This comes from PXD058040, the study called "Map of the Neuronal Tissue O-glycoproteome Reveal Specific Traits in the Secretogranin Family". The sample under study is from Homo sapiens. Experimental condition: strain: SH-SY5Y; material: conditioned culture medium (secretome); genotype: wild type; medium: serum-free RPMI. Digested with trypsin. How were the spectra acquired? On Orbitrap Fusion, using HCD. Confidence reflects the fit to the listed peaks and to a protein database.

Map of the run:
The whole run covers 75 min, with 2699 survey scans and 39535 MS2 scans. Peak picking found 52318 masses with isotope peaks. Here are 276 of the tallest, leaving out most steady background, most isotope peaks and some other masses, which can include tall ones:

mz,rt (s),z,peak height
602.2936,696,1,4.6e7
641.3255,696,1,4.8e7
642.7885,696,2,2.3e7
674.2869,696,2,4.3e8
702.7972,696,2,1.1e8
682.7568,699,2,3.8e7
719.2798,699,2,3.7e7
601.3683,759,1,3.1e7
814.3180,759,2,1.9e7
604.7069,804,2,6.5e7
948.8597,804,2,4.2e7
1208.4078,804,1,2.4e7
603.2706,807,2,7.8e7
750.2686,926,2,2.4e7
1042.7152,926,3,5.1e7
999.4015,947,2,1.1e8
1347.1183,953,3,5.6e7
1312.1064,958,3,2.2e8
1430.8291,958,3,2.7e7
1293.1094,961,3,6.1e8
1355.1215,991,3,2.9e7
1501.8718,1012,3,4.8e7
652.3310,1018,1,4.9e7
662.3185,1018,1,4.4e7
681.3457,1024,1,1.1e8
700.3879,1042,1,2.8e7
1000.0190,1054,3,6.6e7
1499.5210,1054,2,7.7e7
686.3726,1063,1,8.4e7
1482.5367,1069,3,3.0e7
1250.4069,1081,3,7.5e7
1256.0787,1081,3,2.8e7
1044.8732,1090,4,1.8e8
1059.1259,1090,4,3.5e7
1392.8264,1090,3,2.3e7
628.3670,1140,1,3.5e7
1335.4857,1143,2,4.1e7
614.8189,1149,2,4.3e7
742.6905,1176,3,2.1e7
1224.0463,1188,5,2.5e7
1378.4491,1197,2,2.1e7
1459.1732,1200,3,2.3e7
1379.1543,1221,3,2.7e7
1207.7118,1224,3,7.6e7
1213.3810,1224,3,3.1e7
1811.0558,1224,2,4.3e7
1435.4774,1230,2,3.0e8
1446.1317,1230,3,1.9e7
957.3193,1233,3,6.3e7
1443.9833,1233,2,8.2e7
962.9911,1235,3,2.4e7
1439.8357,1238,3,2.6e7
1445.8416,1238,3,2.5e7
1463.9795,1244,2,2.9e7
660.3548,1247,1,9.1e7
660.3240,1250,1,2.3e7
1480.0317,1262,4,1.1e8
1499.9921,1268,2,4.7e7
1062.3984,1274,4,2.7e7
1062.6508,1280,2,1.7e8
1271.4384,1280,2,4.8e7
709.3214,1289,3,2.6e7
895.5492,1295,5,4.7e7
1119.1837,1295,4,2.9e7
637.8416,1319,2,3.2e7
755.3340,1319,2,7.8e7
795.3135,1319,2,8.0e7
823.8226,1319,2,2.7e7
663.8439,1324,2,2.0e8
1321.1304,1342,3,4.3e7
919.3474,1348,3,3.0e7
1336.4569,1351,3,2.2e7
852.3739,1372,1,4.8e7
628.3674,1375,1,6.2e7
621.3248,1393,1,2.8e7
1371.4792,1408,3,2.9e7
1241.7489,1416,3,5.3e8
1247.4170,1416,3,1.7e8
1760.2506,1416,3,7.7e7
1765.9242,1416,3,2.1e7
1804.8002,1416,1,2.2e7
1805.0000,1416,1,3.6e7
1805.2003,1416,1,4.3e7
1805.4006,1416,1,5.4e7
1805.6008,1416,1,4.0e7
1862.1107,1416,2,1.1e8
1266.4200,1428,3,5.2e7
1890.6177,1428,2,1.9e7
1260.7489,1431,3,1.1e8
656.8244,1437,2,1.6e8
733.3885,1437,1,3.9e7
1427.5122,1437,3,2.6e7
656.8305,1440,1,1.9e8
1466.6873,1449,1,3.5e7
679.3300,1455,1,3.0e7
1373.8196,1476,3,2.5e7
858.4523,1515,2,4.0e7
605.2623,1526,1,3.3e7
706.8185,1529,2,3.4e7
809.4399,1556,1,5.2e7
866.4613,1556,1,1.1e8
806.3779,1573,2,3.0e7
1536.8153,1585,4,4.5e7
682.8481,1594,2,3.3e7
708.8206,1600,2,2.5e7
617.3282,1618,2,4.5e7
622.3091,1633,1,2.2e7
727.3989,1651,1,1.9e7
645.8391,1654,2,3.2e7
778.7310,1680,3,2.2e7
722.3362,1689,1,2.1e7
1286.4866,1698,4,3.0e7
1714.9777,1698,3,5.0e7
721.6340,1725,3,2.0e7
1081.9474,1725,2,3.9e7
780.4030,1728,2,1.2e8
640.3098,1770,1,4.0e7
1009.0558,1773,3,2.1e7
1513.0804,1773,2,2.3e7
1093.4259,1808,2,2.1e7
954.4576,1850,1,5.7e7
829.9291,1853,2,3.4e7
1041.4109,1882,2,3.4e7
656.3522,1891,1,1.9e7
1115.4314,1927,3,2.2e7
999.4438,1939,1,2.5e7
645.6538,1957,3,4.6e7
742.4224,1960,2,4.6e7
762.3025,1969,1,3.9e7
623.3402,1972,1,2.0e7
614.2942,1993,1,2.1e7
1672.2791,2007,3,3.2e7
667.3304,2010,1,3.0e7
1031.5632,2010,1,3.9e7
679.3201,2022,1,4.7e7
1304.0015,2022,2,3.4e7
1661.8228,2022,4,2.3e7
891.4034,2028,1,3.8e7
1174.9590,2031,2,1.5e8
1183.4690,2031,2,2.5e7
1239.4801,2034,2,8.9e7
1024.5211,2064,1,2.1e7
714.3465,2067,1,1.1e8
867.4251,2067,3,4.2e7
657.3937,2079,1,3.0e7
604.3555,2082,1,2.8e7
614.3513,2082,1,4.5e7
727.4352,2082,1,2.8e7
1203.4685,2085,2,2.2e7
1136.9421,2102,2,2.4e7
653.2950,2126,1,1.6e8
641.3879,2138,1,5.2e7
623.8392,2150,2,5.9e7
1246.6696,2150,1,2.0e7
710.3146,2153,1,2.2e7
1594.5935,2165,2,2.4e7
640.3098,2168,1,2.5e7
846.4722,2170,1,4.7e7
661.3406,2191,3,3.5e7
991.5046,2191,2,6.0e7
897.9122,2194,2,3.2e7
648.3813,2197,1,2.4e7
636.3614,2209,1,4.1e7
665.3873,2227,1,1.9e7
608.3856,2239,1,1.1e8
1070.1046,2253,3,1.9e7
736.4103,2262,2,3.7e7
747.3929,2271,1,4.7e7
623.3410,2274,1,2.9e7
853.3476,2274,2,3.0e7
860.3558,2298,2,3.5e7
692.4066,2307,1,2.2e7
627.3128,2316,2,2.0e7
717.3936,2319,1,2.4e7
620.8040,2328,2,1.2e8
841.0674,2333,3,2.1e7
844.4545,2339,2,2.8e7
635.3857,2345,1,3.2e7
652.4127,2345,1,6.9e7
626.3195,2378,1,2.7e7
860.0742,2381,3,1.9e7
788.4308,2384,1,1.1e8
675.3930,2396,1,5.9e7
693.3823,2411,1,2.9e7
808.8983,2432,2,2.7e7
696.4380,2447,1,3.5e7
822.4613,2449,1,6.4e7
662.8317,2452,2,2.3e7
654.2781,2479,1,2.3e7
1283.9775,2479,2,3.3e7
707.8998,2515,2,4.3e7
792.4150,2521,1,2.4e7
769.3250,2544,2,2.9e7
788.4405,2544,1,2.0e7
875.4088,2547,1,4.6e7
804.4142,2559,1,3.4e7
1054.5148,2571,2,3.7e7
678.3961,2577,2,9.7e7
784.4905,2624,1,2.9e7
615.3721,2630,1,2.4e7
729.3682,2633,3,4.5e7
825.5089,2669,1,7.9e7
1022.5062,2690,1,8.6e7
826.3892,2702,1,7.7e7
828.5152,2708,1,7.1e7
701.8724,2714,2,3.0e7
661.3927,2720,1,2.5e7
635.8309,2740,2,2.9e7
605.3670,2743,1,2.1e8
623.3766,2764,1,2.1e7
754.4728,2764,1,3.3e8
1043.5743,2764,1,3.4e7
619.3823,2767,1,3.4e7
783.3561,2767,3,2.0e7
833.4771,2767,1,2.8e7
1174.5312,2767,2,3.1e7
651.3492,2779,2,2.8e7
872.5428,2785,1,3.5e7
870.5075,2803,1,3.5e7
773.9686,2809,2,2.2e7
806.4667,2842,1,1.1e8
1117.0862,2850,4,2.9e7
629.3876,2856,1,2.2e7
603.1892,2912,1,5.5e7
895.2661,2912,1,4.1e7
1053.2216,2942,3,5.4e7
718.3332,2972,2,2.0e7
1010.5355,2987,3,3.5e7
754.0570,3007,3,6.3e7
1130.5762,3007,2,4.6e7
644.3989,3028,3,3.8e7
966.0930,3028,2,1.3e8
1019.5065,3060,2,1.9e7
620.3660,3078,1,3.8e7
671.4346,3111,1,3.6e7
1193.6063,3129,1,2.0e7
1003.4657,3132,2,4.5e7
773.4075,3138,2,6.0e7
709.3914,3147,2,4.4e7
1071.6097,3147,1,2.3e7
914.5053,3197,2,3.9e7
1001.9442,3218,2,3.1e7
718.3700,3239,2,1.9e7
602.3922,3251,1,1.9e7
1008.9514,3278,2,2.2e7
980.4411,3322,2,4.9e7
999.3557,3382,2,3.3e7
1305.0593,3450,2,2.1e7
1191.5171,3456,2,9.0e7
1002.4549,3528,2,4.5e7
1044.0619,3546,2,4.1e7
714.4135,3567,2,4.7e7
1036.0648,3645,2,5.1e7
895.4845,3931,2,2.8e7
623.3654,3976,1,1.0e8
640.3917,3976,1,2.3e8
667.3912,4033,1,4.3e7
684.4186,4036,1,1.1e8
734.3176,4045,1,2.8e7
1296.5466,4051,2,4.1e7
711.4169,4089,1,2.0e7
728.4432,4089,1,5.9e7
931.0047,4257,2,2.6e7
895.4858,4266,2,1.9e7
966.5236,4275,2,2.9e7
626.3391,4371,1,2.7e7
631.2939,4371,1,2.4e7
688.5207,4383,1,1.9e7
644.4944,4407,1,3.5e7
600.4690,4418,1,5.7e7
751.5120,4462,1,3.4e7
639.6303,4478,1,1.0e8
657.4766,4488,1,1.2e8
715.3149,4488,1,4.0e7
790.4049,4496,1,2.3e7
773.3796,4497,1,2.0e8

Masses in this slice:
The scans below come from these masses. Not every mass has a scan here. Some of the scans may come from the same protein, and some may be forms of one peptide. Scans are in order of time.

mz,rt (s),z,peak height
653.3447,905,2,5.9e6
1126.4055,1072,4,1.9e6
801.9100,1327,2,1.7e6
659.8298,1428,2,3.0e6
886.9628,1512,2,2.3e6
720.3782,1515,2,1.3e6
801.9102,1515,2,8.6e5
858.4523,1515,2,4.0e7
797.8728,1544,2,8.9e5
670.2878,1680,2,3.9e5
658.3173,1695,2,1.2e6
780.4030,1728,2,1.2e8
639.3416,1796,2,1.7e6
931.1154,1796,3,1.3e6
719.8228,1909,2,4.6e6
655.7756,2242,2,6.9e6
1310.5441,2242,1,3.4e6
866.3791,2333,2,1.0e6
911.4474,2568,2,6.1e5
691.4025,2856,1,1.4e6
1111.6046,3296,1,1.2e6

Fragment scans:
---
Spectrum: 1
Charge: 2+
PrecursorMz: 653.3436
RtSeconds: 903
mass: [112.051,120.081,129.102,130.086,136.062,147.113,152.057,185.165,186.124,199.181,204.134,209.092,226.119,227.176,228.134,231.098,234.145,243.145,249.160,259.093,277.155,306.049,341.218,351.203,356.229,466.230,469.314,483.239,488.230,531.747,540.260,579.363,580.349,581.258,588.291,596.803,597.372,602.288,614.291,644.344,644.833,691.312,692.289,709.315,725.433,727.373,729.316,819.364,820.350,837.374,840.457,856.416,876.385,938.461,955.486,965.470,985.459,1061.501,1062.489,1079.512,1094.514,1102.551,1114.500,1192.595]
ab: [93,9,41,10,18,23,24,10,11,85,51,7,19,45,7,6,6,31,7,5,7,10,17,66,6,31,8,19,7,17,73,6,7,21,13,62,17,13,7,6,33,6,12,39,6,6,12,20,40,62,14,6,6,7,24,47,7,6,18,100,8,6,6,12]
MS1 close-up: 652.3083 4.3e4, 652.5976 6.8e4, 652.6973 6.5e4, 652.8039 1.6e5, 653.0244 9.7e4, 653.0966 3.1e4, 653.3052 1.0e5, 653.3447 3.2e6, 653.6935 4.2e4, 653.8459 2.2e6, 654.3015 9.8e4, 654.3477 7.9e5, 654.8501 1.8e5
Peptide: ILNKQQDDFGK
Match confidence: firm
Fragment assignments: imm(F) = 120.081; y1-18 = 129.102; y1-17 = 130.086; y1 = 147.113; y2-18 = 186.124; a2 = 199.181; y2 = 204.134; b2 = 227.176; int. LN = 228.134; int. NK = 243.145; b3 = 341.218; y3 = 351.203; int. LNK = 356.229; y4 = 466.230; b4 = 469.314; y8^2+ = 483.239; y9-17^2+ = 531.747; y9^2+ = 540.260; b5-18 = 579.363; b5-17 = 580.349; y5 = 581.258; y10-17^2+ = 588.291; y10^2+ = 596.803; b5 = 597.372; p-18^2+ = 644.344; p-17^2+ = 644.833; y6-18 = 691.312; y6-17 = 692.289; y6 = 709.315; b6 = 725.433; y7-18 = 819.364; y7-17 = 820.350; y7 = 837.374; b7 = 840.457; b8-17 = 938.461; b8 = 955.486; y8 = 965.470; y9-18 = 1061.501; y9-17 = 1062.489; y9 = 1079.512; b9 = 1102.551; y10 = 1192.595

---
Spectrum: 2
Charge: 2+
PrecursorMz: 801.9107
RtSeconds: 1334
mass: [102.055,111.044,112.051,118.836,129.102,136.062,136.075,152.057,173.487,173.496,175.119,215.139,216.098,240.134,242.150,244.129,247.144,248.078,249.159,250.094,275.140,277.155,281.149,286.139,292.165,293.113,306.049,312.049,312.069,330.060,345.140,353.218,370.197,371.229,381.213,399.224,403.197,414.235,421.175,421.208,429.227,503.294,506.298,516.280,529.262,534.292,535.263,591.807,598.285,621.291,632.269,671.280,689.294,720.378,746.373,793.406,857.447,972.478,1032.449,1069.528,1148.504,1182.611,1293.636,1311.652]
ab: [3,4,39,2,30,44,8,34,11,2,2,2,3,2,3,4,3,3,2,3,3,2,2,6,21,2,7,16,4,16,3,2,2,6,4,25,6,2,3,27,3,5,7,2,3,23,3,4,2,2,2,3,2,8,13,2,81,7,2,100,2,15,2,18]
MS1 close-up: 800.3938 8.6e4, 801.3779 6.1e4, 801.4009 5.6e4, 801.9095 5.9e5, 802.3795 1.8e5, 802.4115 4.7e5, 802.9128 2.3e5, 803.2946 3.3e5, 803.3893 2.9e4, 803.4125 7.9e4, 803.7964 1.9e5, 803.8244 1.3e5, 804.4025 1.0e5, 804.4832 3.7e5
Peptide: YKELPDPQESIQR
Match confidence: firm
Fragment assignments: imm(E) = 102.055; imm(Y) = 136.075; y1 = 175.119; int. IQ = 242.150; b2-17 = 275.140; b2 = 292.165; int. QES = 345.140; int. KEL-18 = 353.218; int. KEL = 371.229; b3-18 = 403.197; b3 = 421.208; y7^2+ = 429.227; y4 = 503.294; a4 = 506.298; b4-18 = 516.280; b4 = 534.292; y9^2+ = 535.263; y10^2+ = 591.807; y12^2+ = 720.378; b6 = 746.373; y7 = 857.447; y8 = 972.478; y9 = 1069.528; y10 = 1182.611; y11-18 = 1293.636; y11 = 1311.652

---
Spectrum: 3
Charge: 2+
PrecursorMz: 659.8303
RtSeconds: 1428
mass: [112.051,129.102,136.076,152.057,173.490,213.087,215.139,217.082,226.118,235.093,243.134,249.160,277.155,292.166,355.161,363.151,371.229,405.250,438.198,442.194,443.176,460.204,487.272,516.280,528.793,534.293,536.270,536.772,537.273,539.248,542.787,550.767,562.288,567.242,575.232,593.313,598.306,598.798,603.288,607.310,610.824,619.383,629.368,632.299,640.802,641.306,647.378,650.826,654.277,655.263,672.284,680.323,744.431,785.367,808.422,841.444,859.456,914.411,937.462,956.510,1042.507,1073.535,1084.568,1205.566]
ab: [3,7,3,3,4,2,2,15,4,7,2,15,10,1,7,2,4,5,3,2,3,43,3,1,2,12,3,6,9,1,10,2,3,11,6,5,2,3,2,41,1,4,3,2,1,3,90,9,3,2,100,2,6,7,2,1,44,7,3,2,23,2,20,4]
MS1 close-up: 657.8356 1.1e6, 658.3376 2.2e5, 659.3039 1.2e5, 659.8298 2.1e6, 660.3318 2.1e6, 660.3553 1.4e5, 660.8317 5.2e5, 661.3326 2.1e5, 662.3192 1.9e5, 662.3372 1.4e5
Peptide: LYKELPDPQES
Match confidence: firm
Fragment assignments: imm(Y) = 136.076; int. PD = 213.087; int. EL-28 = 215.139; y2-18 = 217.082; int. PQ = 226.118; y2 = 235.093; int. EL = 243.134; a2 = 249.160; b2 = 277.155; int. YK = 292.166; int. PQE = 355.161; y3 = 363.151; int. KEL = 371.229; b3 = 405.250; int. PDPQ = 438.198; y4-18 = 442.194; y4-17 = 443.176; y4 = 460.204; b4-18 = 516.280; b4 = 534.293; b9^2+ = 542.787; int. PDPQE = 567.242; y5 = 575.232; b10-18^2+ = 598.306; b10-17^2+ = 598.798; y10^2+ = 603.288; b10^2+ = 607.310; a5 = 619.383; b5-18 = 629.368; b5 = 647.378; p-18^2+ = 650.826; y6-18 = 654.277; y6-17 = 655.263; y6 = 672.284; b6 = 744.431; y7 = 785.367; b7-18 = 841.444; b7 = 859.456; y8 = 914.411; b8 = 956.510; y9 = 1042.507; b9 = 1084.568; y10 = 1205.566

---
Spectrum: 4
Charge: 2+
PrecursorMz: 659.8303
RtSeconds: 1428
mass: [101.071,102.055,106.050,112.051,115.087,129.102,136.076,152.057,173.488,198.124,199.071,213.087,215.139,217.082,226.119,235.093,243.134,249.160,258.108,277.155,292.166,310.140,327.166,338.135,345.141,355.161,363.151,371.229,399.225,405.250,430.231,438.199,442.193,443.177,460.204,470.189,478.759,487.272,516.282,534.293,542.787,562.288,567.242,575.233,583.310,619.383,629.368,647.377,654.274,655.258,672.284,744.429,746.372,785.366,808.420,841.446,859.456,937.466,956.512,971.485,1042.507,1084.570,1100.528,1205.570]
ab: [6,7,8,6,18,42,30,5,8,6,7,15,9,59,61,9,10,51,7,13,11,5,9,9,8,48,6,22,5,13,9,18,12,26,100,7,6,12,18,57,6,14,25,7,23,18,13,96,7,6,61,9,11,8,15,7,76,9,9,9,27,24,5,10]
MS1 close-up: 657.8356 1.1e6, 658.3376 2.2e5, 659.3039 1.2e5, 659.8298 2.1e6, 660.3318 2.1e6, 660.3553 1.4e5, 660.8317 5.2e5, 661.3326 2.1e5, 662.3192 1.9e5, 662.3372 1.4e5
Same precursor as scan 3 and at about the same time. Shared peaks include that scan's y2, y3, y4, y5, y6, y7, y9 and y10.
Peptide: LYKELPDPQES
Match confidence: firm
Fragment assignments: imm(Q) = 101.071; imm(E) = 102.055; y1 = 106.050; imm(Y) = 136.076; int. PQ-28 = 198.124; int. PD = 213.087; int. EL-28 = 215.139; y2-18 = 217.082; int. PQ = 226.119; y2 = 235.093; int. EL = 243.134; a2 = 249.160; int. QE = 258.108; b2 = 277.155; int. YK = 292.166; int. PDP = 310.140; y3-18 = 345.141; int. PQE = 355.161; y3 = 363.151; int. KEL = 371.229; b3 = 405.250; b7^2+ = 430.231; int. PDPQ = 438.199; y4-18 = 442.193; y4-17 = 443.177; y4 = 460.204; int. DPQE = 470.189; b8^2+ = 478.759; b4-18 = 516.282; b4 = 534.293; b9^2+ = 542.787; int. PDPQE = 567.242; y5 = 575.233; a5 = 619.383; b5-18 = 629.368; b5 = 647.377; y6-18 = 654.274; y6-17 = 655.258; y6 = 672.284; b6 = 744.429; y7 = 785.366; b7-18 = 841.446; b7 = 859.456; b8 = 956.512; y9 = 1042.507; b9 = 1084.570; y10 = 1205.570

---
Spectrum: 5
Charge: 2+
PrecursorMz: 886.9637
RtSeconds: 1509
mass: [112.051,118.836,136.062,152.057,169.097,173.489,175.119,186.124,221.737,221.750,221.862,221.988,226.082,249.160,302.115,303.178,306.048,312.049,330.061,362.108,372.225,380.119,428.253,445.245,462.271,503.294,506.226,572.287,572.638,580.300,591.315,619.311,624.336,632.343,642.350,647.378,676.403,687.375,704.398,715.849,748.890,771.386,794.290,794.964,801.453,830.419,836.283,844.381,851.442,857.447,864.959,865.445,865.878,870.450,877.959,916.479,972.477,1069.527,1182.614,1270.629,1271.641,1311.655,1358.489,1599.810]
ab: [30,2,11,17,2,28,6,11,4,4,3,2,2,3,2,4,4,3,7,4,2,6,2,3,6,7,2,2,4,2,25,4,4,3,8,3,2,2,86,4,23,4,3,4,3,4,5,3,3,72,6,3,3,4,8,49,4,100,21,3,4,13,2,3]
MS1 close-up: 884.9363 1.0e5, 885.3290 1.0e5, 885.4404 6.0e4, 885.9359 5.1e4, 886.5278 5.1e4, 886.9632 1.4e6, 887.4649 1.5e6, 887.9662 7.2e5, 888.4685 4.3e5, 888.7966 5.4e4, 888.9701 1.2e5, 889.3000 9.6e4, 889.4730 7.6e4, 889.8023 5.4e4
Peptide: none found

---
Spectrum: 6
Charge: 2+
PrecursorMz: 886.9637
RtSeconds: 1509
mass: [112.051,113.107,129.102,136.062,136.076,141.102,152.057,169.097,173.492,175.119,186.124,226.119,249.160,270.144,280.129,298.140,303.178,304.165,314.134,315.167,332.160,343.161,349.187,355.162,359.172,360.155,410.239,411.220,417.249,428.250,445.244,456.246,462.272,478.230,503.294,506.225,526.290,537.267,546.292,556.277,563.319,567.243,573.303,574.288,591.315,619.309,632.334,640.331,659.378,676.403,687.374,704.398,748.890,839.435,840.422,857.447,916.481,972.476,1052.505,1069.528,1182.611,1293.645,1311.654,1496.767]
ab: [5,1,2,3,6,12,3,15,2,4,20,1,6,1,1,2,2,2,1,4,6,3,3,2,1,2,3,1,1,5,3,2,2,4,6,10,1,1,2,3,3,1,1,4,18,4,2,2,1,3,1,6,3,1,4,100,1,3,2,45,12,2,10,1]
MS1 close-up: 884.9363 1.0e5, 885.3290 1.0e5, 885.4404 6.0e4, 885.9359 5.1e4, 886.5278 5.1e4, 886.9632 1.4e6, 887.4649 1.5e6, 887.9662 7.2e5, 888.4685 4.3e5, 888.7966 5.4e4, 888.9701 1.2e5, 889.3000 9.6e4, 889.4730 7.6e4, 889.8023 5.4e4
Relative to scan 2, this peptide measures about 170.11 Da heavier. Recurring here: that scan's y1, y4, y7, y8, y9, y10 and y11. Shifted by that mass: scan 2's b2 to 462.272 (b3 here), b3 to 591.315 (b4 here), b4 to 704.398 (b5 here), b6 to 916.481 (b7 here).
Peptide: LYK[Carbamidomethyl]ELPDPQESIQR
Match confidence: good
Fragment assignments: imm(Y) = 136.076; y1 = 175.119; int. PQ = 226.119; a2 = 249.160; y2 = 303.178; int. K[Carbamidomethyl]E = 315.167; int. YK[Carbamidomethyl] = 349.187; int. PQE = 355.162; int. K[Carbamidomethyl]EL-18 = 410.239; int. K[Carbamidomethyl]EL = 428.250; b3-17 = 445.244; b3 = 462.272; y8-17^2+ = 478.230; y4 = 503.294; a4 = 563.319; int. PDPQE = 567.243; b4-18 = 573.303; b4-17 = 574.288; b4 = 591.315; y5 = 632.334; a5 = 676.403; b5-17 = 687.374; b5 = 704.398; y12^2+ = 748.890; y7-18 = 839.435; y7-17 = 840.422; y7 = 857.447; b7 = 916.481; y8 = 972.476; y9-17 = 1052.505; y9 = 1069.528; y10 = 1182.611; y11-18 = 1293.645; y11 = 1311.654; y12 = 1496.767

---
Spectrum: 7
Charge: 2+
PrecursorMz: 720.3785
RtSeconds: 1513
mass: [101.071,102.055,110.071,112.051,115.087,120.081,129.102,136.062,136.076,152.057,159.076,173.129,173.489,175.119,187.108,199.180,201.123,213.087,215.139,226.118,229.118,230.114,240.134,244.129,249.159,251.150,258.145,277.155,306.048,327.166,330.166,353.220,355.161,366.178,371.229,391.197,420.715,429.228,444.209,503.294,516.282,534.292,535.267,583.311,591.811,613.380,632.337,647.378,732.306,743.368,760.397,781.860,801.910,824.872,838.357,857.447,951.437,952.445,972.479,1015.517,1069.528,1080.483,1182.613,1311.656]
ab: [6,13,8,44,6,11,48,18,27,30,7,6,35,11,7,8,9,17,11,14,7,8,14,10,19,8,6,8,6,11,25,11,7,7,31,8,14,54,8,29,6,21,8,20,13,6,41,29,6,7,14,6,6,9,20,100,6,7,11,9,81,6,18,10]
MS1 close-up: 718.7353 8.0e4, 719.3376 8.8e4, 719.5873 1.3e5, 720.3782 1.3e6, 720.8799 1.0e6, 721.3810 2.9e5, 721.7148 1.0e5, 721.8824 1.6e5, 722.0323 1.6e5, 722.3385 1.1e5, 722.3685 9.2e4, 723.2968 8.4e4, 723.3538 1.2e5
Against scan 2, the neutral mass is about 163.06 Da lighter. Recurring here: that scan's y7, y7^2+, y8, y9, y9^2+, y10, y10^2+ and y11. Shifted by that mass: that scan's b3 to 258.145 (b2 here), b4 to 371.229 (b3 here), b6 to 583.311 (b5 here).
Peptide: KELPDPQESIQR
Match confidence: firm
Fragment assignments: imm(Q) = 101.071; imm(E) = 102.055; int. SI-28 = 173.129; y1 = 175.119; int. SI = 201.123; int. PD = 213.087; int. PQ = 226.118; b2-18 = 240.134; b2 = 258.145; int. ESI = 330.166; b3-18 = 353.220; int. PQE = 355.161; b3 = 371.229; y7-17^2+ = 420.715; y7^2+ = 429.228; y4 = 503.294; y9^2+ = 535.267; b5 = 583.311; y10^2+ = 591.811; y5 = 632.337; y6-17 = 743.368; y6 = 760.397; y7 = 857.447; y8 = 972.479; y9 = 1069.528; y10 = 1182.613; y11 = 1311.656

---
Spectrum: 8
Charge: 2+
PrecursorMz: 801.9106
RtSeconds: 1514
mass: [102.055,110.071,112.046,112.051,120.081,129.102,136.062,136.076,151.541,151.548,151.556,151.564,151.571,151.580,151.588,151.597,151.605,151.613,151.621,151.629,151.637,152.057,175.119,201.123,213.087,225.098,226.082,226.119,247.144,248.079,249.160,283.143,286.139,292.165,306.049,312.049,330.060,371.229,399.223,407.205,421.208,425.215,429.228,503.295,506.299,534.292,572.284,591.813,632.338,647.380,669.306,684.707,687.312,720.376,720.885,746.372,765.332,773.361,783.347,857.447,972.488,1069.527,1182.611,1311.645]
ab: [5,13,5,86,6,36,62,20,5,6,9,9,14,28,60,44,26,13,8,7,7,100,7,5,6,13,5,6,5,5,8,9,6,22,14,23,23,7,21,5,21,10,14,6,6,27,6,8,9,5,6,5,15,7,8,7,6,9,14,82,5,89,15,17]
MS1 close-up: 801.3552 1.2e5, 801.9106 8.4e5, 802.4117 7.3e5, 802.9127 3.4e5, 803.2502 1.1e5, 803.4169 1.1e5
Same precursor as scan 2, but 3 min later. Recurring here: scan 2's y4, y7, y7^2+, y9, y10, y10^2+, y11 and y12^2+.
Peptide: YKELPDPQESIQR
Match confidence: firm
Fragment assignments: imm(E) = 102.055; imm(Y) = 136.076; y1 = 175.119; b2 = 292.165; int. KEL = 371.229; b3 = 421.208; y7^2+ = 429.228; y4 = 503.295; a4 = 506.299; b4 = 534.292; y10^2+ = 591.813; y5 = 632.338; y12^2+ = 720.376; b6 = 746.372; y7 = 857.447; y9 = 1069.527; y10 = 1182.611; y11 = 1311.645

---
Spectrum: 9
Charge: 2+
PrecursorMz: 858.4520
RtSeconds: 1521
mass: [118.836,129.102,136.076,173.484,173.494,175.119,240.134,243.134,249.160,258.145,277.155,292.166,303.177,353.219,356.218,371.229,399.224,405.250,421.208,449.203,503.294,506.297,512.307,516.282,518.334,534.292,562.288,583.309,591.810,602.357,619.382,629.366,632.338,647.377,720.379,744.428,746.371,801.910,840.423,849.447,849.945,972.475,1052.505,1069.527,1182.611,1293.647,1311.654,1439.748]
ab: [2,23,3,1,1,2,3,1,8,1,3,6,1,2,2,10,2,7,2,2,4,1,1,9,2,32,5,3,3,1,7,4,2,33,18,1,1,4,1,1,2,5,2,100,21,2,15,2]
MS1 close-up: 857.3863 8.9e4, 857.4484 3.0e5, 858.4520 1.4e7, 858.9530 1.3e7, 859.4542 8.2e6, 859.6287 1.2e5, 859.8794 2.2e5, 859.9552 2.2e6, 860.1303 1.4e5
Relative to scan 6, this peptide measures about 57.02 Da lighter. Recurring here: scan 6's y1, y2, y4, y5, y8, y9, y10 and y11. Shifted by that mass, divided by the ion's charge: that scan's b3 to 405.250, b4 to 534.292, b5 to 647.377, y12 to 1439.748, y12^2+ to 720.379.
Peptide: LYKELPDPQESIQR
Match confidence: firm
Fragment assignments: imm(Y) = 136.076; y1 = 175.119; int. KE-18 = 240.134; int. EL = 243.134; a2 = 249.160; int. KE = 258.145; b2 = 277.155; int. YK = 292.166; y2 = 303.177; int. KEL-18 = 353.219; int. KEL = 371.229; b3 = 405.250; int. YKE = 421.208; y4 = 503.294; a4 = 506.297; b4-18 = 516.282; b4 = 534.292; y10^2+ = 591.810; a5 = 619.382; b5-18 = 629.366; y5 = 632.338; b5 = 647.377; y12^2+ = 720.379; b6 = 744.428; y13^2+ = 801.910; y7-17 = 840.423; p-18^2+ = 849.447; p-17^2+ = 849.945; y8 = 972.475; y9-17 = 1052.505; y9 = 1069.527; y10 = 1182.611; y11-18 = 1293.647; y11 = 1311.654; y12 = 1439.748

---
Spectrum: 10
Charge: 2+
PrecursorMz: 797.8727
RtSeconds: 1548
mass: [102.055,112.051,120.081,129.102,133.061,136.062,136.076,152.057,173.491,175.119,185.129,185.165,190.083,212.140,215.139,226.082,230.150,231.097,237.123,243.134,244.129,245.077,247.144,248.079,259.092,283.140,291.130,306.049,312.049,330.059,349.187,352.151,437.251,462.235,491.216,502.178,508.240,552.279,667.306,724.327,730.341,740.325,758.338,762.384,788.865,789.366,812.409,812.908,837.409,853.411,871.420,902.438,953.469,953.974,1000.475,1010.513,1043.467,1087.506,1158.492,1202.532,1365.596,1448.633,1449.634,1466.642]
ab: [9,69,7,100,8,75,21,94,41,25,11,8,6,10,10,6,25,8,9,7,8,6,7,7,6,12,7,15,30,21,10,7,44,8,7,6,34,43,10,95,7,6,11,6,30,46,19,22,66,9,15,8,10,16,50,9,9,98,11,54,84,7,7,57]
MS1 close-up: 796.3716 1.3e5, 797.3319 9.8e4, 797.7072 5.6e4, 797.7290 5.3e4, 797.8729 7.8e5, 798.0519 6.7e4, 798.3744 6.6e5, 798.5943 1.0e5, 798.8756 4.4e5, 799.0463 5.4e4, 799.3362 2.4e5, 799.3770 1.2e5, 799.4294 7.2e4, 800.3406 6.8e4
Peptide: KTYDSYLGDDYVR
Match confidence: firm
Fragment assignments: imm(Y) = 136.076; y1 = 175.119; b2-18 = 212.140; b2 = 230.150; y3 = 437.251; b4-17 = 491.216; b4 = 508.240; y4 = 552.279; y5 = 667.306; y6 = 724.327; a6 = 730.341; b6-18 = 740.325; b6 = 758.338; p-18^2+ = 788.865; p-17^2+ = 789.366; y7 = 837.409; b7-18 = 853.411; b7 = 871.420; y8 = 1000.475; b9 = 1043.467; y9 = 1087.506; b10 = 1158.492; y10 = 1202.532; y11 = 1365.596; y12-18 = 1448.633; y12-18 iso1 = 1449.634; y12 = 1466.642

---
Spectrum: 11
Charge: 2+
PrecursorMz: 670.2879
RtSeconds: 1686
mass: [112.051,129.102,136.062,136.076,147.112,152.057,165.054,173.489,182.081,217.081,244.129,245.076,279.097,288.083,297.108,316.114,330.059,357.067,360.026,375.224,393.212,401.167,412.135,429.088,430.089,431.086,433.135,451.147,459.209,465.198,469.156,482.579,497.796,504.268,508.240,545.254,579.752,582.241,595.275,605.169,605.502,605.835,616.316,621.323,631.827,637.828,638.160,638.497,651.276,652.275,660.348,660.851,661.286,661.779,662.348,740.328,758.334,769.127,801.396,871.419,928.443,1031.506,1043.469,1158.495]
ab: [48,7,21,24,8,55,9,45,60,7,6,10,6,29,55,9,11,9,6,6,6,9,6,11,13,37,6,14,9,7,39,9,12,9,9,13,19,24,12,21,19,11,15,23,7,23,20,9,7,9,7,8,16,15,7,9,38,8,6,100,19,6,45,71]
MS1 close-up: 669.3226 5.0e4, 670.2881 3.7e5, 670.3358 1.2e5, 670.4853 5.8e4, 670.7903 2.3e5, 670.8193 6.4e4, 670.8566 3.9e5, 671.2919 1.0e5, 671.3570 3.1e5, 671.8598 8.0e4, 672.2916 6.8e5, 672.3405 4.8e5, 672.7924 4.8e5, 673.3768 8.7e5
Relative to scan 10, this peptide measures about 255.17 Da lighter. Recurring here: that scan's b4, b6, b7, b9 and b10. Shifted by that mass: scan 10's y3 to 182.081 (y1 here), y4 to 297.108 (y2 here), y5 to 412.135 (y3 here), y6 to 469.156 (y4 here), y7 to 582.241 (y5 here).
Peptide: KTYDSYLGDDY
Match confidence: firm
Fragment assignments: imm(Y) = 136.076; y1 = 182.081; y2-18 = 279.097; int. GDD = 288.083; y2 = 297.108; b3 = 393.212; int. LGDD = 401.167; y3 = 412.135; y4-18 = 451.147; y4 = 469.156; b4 = 508.240; b10^2+ = 579.752; y5 = 582.241; b5 = 595.275; p-18^2+ = 661.286; p-17^2+ = 661.779; b6-18 = 740.328; b6 = 758.334; b7 = 871.419; b8 = 928.443; b9 = 1043.469; b10 = 1158.495

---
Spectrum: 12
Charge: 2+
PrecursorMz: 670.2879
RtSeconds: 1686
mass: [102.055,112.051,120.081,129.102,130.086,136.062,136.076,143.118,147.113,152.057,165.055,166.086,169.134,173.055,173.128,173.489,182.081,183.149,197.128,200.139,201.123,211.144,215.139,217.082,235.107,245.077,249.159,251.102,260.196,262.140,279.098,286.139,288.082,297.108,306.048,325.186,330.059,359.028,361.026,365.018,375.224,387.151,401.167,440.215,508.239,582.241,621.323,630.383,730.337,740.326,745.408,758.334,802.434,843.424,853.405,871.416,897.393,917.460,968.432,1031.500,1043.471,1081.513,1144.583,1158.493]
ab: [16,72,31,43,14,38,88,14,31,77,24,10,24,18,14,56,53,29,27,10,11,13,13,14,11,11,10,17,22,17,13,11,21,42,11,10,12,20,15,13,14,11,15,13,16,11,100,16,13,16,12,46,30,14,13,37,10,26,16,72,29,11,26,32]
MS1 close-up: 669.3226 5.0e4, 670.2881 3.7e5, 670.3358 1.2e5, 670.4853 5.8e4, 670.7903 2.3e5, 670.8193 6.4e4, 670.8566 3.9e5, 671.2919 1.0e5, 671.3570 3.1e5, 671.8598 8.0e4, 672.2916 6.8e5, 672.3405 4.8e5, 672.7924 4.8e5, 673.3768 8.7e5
The same precursor as scan 11 and at about the same time. Shared peaks include that scan's b4, b6, b7, b9, b10, y1, y2 and y5.
Peptide: KTYDSYLGDDY
Match confidence: firm
Fragment assignments: imm(Y) = 136.076; y1 = 182.081; y2-18 = 279.098; int. LGD = 286.139; int. GDD = 288.082; y2 = 297.108; int. LGDD = 401.167; b4 = 508.239; y5 = 582.241; a6 = 730.337; b6-18 = 740.326; b6 = 758.334; a7 = 843.424; b7-18 = 853.405; b7 = 871.416; b9 = 1043.471; b10 = 1158.493

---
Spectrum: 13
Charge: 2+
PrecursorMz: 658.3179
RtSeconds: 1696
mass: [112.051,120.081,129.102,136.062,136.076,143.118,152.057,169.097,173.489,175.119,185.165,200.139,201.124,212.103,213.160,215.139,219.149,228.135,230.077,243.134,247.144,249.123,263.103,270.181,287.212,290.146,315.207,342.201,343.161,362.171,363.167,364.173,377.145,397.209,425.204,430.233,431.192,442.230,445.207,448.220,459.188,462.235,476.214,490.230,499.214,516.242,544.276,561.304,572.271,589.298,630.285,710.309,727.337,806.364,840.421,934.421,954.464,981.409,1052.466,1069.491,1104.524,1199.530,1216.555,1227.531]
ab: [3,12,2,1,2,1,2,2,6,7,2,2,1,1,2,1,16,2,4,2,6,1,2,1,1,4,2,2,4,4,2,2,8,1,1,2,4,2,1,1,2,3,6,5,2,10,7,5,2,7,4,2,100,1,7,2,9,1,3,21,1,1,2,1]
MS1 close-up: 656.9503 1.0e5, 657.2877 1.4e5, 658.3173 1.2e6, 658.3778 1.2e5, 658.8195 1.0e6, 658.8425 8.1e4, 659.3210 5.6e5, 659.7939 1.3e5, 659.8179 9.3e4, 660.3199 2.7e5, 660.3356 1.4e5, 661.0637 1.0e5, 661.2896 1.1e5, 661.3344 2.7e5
Peptide: VFDNLPNPEDR
Match confidence: firm
Fragment assignments: imm(F) = 120.081; y1 = 175.119; int. NL-28 = 200.139; int. PN = 212.103; a2 = 219.149; int. NL = 228.135; int. DN = 230.077; b2 = 247.144; int. FD = 263.103; y2 = 290.146; int. DNL = 343.161; b3 = 362.171; y6^2+ = 364.173; int. FDN = 377.145; a4 = 448.220; b4-17 = 459.188; b4 = 476.214; int. FDNL = 490.230; y4-17 = 499.214; y4 = 516.242; a5 = 561.304; b5-17 = 572.271; b5 = 589.298; y5 = 630.285; y6-17 = 710.309; y6 = 727.337; y7 = 840.421; y8 = 954.464; y9-17 = 1052.466; y9 = 1069.491; y10-17 = 1199.530; y10 = 1216.555

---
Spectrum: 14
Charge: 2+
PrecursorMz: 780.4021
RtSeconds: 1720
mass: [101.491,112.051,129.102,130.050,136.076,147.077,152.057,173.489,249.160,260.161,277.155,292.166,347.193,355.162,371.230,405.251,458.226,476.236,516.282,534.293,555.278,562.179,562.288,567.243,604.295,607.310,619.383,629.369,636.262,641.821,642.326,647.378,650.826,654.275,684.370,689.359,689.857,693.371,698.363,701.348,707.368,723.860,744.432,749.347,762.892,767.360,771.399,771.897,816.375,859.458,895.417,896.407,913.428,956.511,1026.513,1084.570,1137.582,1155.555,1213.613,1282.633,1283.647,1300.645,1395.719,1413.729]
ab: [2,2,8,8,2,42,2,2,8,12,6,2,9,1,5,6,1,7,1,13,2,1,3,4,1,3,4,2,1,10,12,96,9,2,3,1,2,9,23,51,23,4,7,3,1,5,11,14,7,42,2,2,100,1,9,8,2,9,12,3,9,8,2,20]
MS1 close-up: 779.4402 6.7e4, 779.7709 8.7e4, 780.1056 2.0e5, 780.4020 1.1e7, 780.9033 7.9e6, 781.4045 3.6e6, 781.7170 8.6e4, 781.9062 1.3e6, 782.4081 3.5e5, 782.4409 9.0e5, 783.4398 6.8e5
Relative to scan 9, this peptide measures about 156.10 Da lighter. The peaks in common include that scan's b2, b3, b4, b5 and b6. Moved by the same mass: that scan's y2 to 147.077 (y1 here), y4 to 347.193 (y3 here), y5 to 476.236 (y4 here), y8 to 816.375 (y7 here), y9 to 913.428 (y8 here).
Peptide: LYKELPDPQESIQ
Match confidence: firm
Fragment assignments: y1-17 = 130.050; imm(Y) = 136.076; y1 = 147.077; a2 = 249.160; y2 = 260.161; b2 = 277.155; int. YK = 292.166; y3 = 347.193; int. PQE = 355.162; int. KEL = 371.230; b3 = 405.251; y4-18 = 458.226; y4 = 476.236; b4-18 = 516.282; b4 = 534.293; int. PQESI = 555.278; int. PDPQE = 567.243; y5 = 604.295; b10^2+ = 607.310; a5 = 619.383; b5-18 = 629.369; b11-18^2+ = 641.821; y11^2+ = 642.326; b5 = 647.378; b11^2+ = 650.826; int. PDPQES = 654.275; b12-18^2+ = 698.363; y6 = 701.348; b12^2+ = 707.368; y12^2+ = 723.860; b6 = 744.432; p-18^2+ = 771.399; p-18^2+ iso1 = 771.897; y7 = 816.375; b7 = 859.458; y8-18 = 895.417; y8-17 = 896.407; y8 = 913.428; b8 = 956.511; y9 = 1026.513; b9 = 1084.570; y10 = 1155.555; b10 = 1213.613; b11-18 = 1282.633; y11 = 1283.647; b11 = 1300.645; b12-18 = 1395.719; b12 = 1413.729

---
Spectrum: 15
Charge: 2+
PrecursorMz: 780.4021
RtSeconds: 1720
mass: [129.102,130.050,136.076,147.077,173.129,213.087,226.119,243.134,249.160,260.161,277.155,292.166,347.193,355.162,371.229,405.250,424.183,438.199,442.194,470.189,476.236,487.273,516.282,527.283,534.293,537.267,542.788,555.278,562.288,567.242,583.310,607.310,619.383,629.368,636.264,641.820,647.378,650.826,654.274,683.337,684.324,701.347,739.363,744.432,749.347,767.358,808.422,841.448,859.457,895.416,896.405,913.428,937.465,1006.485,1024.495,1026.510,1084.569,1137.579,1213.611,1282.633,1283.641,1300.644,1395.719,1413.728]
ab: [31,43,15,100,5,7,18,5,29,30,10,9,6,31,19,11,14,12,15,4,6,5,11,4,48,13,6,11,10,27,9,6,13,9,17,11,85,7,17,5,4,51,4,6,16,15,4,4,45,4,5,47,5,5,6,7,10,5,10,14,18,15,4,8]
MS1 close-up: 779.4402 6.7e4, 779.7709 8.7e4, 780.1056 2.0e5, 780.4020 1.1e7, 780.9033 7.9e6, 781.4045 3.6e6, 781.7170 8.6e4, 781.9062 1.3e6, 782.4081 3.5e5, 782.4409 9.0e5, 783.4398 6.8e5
Same precursor as scan 14 and at about the same time. Shared peaks include scan 14's y1, y2, y3, y4, y6, y8, y9 and y11.
Peptide: LYKELPDPQESIQ
Match confidence: firm
Fragment assignments: y1-17 = 130.050; imm(Y) = 136.076; y1 = 147.077; int. PD = 213.087; int. PQ = 226.119; y2-17 = 243.134; a2 = 249.160; y2 = 260.161; b2 = 277.155; int. YK = 292.166; y3 = 347.193; int. PQE = 355.162; int. KEL = 371.229; b3 = 405.250; int. PDPQ = 438.199; int. PQES = 442.194; int. DPQE = 470.189; y4 = 476.236; b4-18 = 516.282; b4 = 534.293; b9^2+ = 542.788; int. PQESI = 555.278; int. PDPQE = 567.242; b10^2+ = 607.310; a5 = 619.383; b5-18 = 629.368; b11-18^2+ = 641.820; b5 = 647.378; b11^2+ = 650.826; int. PDPQES = 654.274; y6-18 = 683.337; y6-17 = 684.324; y6 = 701.347; b6 = 744.432; b7-18 = 841.448; b7 = 859.457; y8-18 = 895.416; y8-17 = 896.405; y8 = 913.428; y9 = 1026.510; b9 = 1084.569; b10 = 1213.611; b11-18 = 1282.633; y11 = 1283.641; b11 = 1300.644; b12-18 = 1395.719; b12 = 1413.728

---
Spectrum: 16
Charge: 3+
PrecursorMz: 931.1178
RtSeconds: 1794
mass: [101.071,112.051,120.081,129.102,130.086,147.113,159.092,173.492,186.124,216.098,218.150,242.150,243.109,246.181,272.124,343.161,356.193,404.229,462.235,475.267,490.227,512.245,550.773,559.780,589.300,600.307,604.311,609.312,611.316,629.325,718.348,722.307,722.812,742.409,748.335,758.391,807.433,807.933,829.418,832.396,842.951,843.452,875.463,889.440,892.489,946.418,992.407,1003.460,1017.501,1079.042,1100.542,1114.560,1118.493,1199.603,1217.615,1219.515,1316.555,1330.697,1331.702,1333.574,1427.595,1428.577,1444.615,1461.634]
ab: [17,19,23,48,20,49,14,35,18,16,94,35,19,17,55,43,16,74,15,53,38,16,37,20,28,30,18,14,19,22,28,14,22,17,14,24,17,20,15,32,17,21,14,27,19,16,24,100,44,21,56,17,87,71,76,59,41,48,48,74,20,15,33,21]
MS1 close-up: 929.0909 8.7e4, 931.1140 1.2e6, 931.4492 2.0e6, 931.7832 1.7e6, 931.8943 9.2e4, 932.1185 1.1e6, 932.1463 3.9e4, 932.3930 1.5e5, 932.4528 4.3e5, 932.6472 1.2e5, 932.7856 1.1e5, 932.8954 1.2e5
Peptide: GDVAFVK[Carbamidomethyl]DQTVIQNTDGNNNEAWAK
Match confidence: fair
Competing matches: GDVAFVKD[Carbamidomethyl]QTVIQNTDGNNNEAWAK (speculative)
Fragment assignments (top candidate): imm(Q) = 101.071; imm(F) = 120.081; y1-18 = 129.102; y1-17 = 130.086; y1 = 147.113; imm(W) = 159.092; int. NT = 216.098; y2 = 218.150; int. IQ = 242.150; int. QN = 243.109; b3 = 272.124; b4 = 343.161; int. IQN = 356.193; y3 = 404.229; a5 = 462.235; y4 = 475.267; b5 = 490.227; b10-18^2+ = 550.773; b10^2+ = 559.780; b6 = 589.300; b11-18^2+ = 600.307; y5 = 604.311; b11^2+ = 609.312; y6 = 718.348; y13-17^2+ = 722.812; y7 = 832.396; b8 = 889.440; y9 = 1003.460; b9 = 1017.501; b10-18 = 1100.542; y10 = 1118.493; b11-18 = 1199.603; b11 = 1217.615; y12-17 = 1316.555; b12 = 1330.697; b12 iso1 = 1331.702; y12 = 1333.574; y13-17 = 1444.615; y13 = 1461.634

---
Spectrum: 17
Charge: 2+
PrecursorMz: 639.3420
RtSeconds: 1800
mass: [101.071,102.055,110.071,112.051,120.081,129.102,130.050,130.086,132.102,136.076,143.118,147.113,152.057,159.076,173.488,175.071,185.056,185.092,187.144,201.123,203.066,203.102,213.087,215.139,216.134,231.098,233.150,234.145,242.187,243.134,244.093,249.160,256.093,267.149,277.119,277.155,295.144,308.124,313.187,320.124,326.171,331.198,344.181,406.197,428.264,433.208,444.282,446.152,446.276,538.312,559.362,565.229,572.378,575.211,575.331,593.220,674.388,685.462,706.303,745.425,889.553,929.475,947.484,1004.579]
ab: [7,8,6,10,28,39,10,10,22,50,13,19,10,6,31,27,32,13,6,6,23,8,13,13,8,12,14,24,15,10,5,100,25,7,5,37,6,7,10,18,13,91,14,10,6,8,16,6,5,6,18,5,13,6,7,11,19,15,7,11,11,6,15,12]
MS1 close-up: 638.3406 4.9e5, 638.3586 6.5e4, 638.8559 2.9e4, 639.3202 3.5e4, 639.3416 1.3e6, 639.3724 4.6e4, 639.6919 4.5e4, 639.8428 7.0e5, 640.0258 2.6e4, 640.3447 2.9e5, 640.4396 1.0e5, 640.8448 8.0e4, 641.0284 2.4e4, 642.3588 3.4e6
Peptide: DSADGFLKIPSK
Match confidence: firm
Fragment assignments: imm(F) = 120.081; y1-18 = 129.102; y1-17 = 130.086; y1 = 147.113; int. SA = 159.076; a2 = 175.071; b2-18 = 185.056; int. PS = 185.092; b2 = 203.066; y2-18 = 216.134; y2 = 234.145; int. LK = 242.187; int. ADG = 244.093; b3-18 = 256.093; y3-18 = 313.187; int. DGF = 320.124; y3 = 331.198; int. DGFL = 433.208; y4 = 444.282; b5 = 446.152; int. GFLK = 446.276; y10^2+ = 538.312; a6 = 565.229; y5 = 572.378; b6-18 = 575.211; b6 = 593.220; y6 = 685.462; b7 = 706.303; y8 = 889.553; b9-18 = 929.475; b9 = 947.484; y9 = 1004.579

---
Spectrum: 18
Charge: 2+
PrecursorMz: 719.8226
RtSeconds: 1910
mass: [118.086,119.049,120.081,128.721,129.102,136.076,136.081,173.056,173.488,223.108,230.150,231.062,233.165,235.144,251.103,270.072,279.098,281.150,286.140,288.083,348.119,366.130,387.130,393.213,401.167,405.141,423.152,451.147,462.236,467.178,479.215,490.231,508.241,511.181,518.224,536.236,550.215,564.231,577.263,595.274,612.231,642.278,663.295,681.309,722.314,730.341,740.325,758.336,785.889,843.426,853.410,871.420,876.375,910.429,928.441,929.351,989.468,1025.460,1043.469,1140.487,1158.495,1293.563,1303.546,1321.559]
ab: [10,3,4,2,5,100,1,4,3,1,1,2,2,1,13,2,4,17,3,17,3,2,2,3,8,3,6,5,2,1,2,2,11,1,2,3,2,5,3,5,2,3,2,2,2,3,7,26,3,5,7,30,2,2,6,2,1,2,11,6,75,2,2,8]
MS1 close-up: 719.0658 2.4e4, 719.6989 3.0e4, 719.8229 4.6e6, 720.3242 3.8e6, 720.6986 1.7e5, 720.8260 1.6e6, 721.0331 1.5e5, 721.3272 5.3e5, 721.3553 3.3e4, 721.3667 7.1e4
Compared with scan 11, the neutral mass is about 99.07 Da heavier. Shared peaks include that scan's b3, b4, b5, b6, b7, b8, b9 and b10. Shifted by that mass: that scan's y1 to 281.150 (y2 here), y5 to 681.309 (y6 here).
Peptide: KTYDSYLGDDYV
Match confidence: firm
Fragment assignments: y1 = 118.086; imm(Y) = 136.076; int. GD = 173.056; int. SY-28 = 223.108; b2 = 230.150; int. DD = 231.062; int. SY = 251.103; int. YD = 279.098; y2 = 281.150; int. LGD = 286.140; int. GDD = 288.083; int. YDS-18 = 348.119; int. YDS = 366.130; b3 = 393.213; int. LGDD = 401.167; int. GDDY = 451.147; int. TYDS = 467.178; int. DSYL = 479.215; b4-18 = 490.231; b4 = 508.241; y5-18 = 550.215; b5-18 = 577.263; b5 = 595.274; y6-18 = 663.295; y6 = 681.309; a6 = 730.341; b6-18 = 740.325; b6 = 758.336; a7 = 843.426; b7-18 = 853.410; b7 = 871.420; b8-18 = 910.429; b8 = 928.441; b9-18 = 1025.460; b9 = 1043.469; b10-18 = 1140.487; b10 = 1158.495; a11 = 1293.563; b11-18 = 1303.546; b11 = 1321.559

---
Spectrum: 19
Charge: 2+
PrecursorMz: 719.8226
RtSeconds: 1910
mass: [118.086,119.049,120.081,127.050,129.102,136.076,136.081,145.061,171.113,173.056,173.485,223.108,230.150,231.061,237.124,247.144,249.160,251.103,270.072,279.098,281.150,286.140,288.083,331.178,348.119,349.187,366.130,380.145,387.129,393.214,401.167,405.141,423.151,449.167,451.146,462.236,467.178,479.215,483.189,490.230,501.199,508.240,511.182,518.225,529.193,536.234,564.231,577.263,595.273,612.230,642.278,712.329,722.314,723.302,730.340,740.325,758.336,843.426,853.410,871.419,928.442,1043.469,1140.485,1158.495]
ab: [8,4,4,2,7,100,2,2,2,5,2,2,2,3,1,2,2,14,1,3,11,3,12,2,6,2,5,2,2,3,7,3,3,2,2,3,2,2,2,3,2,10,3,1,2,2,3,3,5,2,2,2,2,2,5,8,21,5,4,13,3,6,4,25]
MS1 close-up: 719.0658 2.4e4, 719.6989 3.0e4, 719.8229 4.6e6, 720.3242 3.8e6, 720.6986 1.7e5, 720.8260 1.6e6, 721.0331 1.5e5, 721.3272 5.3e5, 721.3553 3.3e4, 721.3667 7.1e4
Same precursor as scan 18 and at about the same time. Shared peaks include scan 18's b5, b6, b7, b8, b9, b10, y1 and y2.
Peptide: KTYDSYLGDDYV
Match confidence: firm
Fragment assignments: y1 = 118.086; imm(Y) = 136.076; int. GD-28 = 145.061; int. LG = 171.113; int. GD = 173.056; int. SY-28 = 223.108; b2 = 230.150; int. DD = 231.061; int. SY = 251.103; int. YD = 279.098; y2 = 281.150; int. LGD = 286.140; int. GDD = 288.083; int. YDS-18 = 348.119; int. YDS = 366.130; int. TYD = 380.145; b3 = 393.214; int. LGDD = 401.167; int. GDDY = 451.146; int. TYDS = 467.178; int. DSYL = 479.215; b4-18 = 490.230; b4 = 508.240; int. YDSY = 529.193; b5-18 = 577.263; b5 = 595.273; a6 = 730.340; b6-18 = 740.325; b6 = 758.336; a7 = 843.426; b7-18 = 853.410; b7 = 871.419; b8 = 928.442; b9 = 1043.469; b10-18 = 1140.485; b10 = 1158.495

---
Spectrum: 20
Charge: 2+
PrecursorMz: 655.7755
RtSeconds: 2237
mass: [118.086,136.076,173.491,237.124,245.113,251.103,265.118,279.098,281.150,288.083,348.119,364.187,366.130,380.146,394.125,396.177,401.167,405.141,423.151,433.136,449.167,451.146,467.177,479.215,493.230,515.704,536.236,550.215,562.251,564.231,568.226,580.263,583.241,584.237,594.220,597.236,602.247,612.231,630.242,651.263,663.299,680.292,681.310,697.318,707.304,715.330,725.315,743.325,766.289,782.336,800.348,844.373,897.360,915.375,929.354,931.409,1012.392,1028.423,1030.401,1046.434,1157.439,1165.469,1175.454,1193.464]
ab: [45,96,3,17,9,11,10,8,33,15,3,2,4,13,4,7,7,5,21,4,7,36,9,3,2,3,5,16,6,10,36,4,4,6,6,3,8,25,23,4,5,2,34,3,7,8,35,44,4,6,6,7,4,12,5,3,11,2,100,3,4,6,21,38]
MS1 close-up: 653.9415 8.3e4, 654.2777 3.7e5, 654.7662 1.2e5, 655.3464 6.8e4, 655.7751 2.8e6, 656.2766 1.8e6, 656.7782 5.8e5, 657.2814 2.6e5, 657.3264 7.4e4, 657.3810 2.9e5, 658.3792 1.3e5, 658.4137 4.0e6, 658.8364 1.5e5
Relative to scan 18, this peptide measures about 128.09 Da lighter. Shared peaks include that scan's y1, y2 and y6. Moved by the same mass: scan 18's b3 to 265.118 (b2 here), b4 to 380.146 (b3 here), b5 to 467.177 (b4 here), b6 to 630.242 (b5 here), b7 to 743.325 (b6 here).
Peptide: TYDSYLGDDYV
Match confidence: firm
Fragment assignments: y1 = 118.086; imm(Y) = 136.076; a2 = 237.124; int. SY = 251.103; b2 = 265.118; int. YD = 279.098; y2 = 281.150; int. GDD = 288.083; int. YDS-18 = 348.119; int. SYL = 364.187; int. YDS = 366.130; b3 = 380.146; int. DDY = 394.125; y3 = 396.177; int. LGDD = 401.167; b4-18 = 449.167; int. GDDY = 451.146; b4 = 467.177; int. DSYL = 479.215; y5-18 = 550.215; y5 = 568.226; a5 = 602.247; b5-18 = 612.231; b5 = 630.242; y6-18 = 663.299; y6 = 681.310; a6 = 715.330; b6-18 = 725.315; b6 = 743.325; b7-18 = 782.336; b7 = 800.348; y7 = 844.373; b8-18 = 897.360; b8 = 915.375; y8 = 931.409; b9-18 = 1012.392; y9-18 = 1028.423; b9 = 1030.401; y9 = 1046.434; a10 = 1165.469; b10-18 = 1175.454; b10 = 1193.464

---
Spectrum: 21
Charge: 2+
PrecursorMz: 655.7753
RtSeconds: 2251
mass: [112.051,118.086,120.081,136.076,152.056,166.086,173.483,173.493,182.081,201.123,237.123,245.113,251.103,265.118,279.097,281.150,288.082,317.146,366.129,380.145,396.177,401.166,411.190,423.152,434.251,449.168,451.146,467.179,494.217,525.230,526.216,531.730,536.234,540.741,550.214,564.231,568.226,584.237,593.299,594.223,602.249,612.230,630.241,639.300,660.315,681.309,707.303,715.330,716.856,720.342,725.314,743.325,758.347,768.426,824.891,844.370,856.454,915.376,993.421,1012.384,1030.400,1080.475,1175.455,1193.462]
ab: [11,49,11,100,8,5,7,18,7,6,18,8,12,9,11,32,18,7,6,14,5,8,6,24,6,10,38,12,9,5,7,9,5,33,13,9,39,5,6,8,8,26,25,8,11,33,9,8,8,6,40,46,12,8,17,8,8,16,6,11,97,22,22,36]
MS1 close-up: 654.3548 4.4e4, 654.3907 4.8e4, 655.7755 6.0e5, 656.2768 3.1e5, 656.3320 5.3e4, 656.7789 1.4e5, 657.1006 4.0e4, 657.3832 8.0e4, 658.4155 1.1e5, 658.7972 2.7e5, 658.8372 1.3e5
The same precursor as scan 20 and at about the same time. Shared peaks include that scan's b9, b10, y1, y2, y3, y5, y6 and y7.
Peptide: TYDSYLGDDYV
Match confidence: firm
Fragment assignments: y1 = 118.086; imm(Y) = 136.076; a2 = 237.123; int. SY = 251.103; b2 = 265.118; int. YD = 279.097; y2 = 281.150; int. GDD = 288.082; int. YDS = 366.129; b3 = 380.145; y3 = 396.177; int. LGDD = 401.166; b4-18 = 449.168; int. GDDY = 451.146; b4 = 467.179; y5-18 = 550.214; y5 = 568.226; a5 = 602.249; b5-18 = 612.230; b5 = 630.241; y6 = 681.309; a6 = 715.330; b6-18 = 725.314; b6 = 743.325; y7 = 844.370; b8 = 915.376; b9-18 = 1012.384; b9 = 1030.400; b10-18 = 1175.455; b10 = 1193.462

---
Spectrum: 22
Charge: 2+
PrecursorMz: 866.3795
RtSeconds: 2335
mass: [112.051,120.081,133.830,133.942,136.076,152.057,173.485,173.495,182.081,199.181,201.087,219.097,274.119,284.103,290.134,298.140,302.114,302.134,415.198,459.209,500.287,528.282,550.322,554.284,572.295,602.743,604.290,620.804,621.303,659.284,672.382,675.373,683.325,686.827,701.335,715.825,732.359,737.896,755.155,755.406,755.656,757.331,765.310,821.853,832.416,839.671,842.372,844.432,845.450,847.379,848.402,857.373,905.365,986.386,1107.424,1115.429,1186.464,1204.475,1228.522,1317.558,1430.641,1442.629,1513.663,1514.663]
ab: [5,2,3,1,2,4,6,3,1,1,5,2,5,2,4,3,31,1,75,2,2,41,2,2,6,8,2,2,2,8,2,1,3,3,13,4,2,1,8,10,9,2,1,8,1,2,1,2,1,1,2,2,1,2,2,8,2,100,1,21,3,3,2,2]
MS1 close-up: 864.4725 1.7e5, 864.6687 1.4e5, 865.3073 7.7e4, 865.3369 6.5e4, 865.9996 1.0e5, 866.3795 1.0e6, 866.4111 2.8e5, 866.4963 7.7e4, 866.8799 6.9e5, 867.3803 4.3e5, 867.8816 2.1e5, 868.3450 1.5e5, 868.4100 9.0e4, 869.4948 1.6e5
Peptide: DWILPSDYDHAEAEA
Match confidence: firm
Fragment assignments: imm(Y) = 136.076; y2-18 = 201.087; y2 = 219.097; a2 = 274.119; b2-18 = 284.103; y3 = 290.134; b2 = 302.114; b3 = 415.198; a4 = 500.287; b4 = 528.282; y11^2+ = 602.743; y12^2+ = 659.284; y13^2+ = 715.825; b13^2+ = 757.331; b14^2+ = 821.853; p-18^2+ = 857.373; y8 = 905.365; y10 = 1107.424; y11-18 = 1186.464; y11 = 1204.475; y12 = 1317.558; y13 = 1430.641; b12 = 1442.629; b13 = 1513.663; b13 iso1 = 1514.663

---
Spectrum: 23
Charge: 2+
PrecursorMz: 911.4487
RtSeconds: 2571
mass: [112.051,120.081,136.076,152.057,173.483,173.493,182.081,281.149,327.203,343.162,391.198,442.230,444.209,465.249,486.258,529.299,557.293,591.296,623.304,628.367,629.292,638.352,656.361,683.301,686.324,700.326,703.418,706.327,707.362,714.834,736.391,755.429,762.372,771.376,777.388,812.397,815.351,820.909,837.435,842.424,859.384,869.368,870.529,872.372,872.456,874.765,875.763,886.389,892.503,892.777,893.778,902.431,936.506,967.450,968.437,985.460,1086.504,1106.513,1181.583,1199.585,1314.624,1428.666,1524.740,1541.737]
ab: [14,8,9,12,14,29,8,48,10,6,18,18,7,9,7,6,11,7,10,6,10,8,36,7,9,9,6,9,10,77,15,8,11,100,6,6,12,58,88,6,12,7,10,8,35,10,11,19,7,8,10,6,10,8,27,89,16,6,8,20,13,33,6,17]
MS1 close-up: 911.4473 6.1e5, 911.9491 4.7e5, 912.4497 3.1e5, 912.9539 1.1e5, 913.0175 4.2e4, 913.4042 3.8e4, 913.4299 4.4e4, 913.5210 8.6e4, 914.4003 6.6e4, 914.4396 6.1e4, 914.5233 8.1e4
Peptide: AISNNEADAVTLDGGLVY
Match confidence: firm
Fragment assignments: imm(Y) = 136.076; y1 = 182.081; y2 = 281.149; int. GGLV = 327.203; int. LDGG = 343.162; y6 = 623.304; b6 = 629.292; b7-17 = 683.301; b7 = 700.326; y7 = 736.391; b8 = 815.351; y8 = 837.435; b9-17 = 869.368; b9 = 886.389; p-18^2+ = 902.431; y9 = 936.506; b10-18 = 967.450; b10-17 = 968.437; b10 = 985.460; b11 = 1086.504; b12-18 = 1181.583; b12 = 1199.585; b13 = 1314.624; b15 = 1428.666; b16-17 = 1524.740; b16 = 1541.737

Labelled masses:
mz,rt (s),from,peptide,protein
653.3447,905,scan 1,ILNKQQDDFGK,"TF of Bos taurus, a contaminant"
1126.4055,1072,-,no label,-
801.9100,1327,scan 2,YKELPDPQESIQR,"TF of Bos taurus, a contaminant"
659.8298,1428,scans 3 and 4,LYKELPDPQES,"TF of Bos taurus, a contaminant"
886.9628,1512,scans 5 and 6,LYK[Carbamidomethyl]ELPDPQESIQR,"TF of Bos taurus, a contaminant"
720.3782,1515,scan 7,KELPDPQESIQR,"TF of Bos taurus, a contaminant"
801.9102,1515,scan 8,YKELPDPQESIQR,"TF of Bos taurus, a contaminant"
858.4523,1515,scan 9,LYKELPDPQESIQR,"TF of Bos taurus, a contaminant"
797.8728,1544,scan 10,KTYDSYLGDDYVR,"TF of Bos taurus, a contaminant"
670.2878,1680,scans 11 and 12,KTYDSYLGDDY,"TF of Bos taurus, a contaminant"
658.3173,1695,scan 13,VFDNLPNPEDR,"TF of Bos taurus, a contaminant"
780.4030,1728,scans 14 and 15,LYKELPDPQESIQ,"TF of Bos taurus, a contaminant"
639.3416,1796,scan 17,DSADGFLKIPSK,"TF of Bos taurus, a contaminant"
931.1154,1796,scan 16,GDVAFVK[Carbamidomethyl]DQTVIQNTDGNNNEAWAK (uncertain),"TF of Bos taurus, a contaminant, if the peptide is right"
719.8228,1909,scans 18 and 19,KTYDSYLGDDYV,"TF of Bos taurus, a contaminant"
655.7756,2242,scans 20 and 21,TYDSYLGDDYV,"TF of Bos taurus, a contaminant"
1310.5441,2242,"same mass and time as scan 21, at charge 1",TYDSYLGDDYV,"TF of Bos taurus, a contaminant"
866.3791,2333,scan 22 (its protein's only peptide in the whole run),DWILPSDYDHAEAEA,CALU (rests on one peptide)
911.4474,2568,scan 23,AISNNEADAVTLDGGLVY,"TF of Bos taurus, a contaminant"
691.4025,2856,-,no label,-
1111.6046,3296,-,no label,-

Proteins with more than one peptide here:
- Scans 1, 2, 3, 4, 6, 7, 8, 9, 10, 11, 12, 13, 14, 15, 17, 18, 19, 20, 21 and 23: 13 peptides of Serotransferrin (TF, Q29443, Bos taurus), a common contaminant. These scans cover residues 69-86, 153-166, 233-243, 320-331, 626-636 and 670-682 of its 704 residues. Scan 16 may belong here too.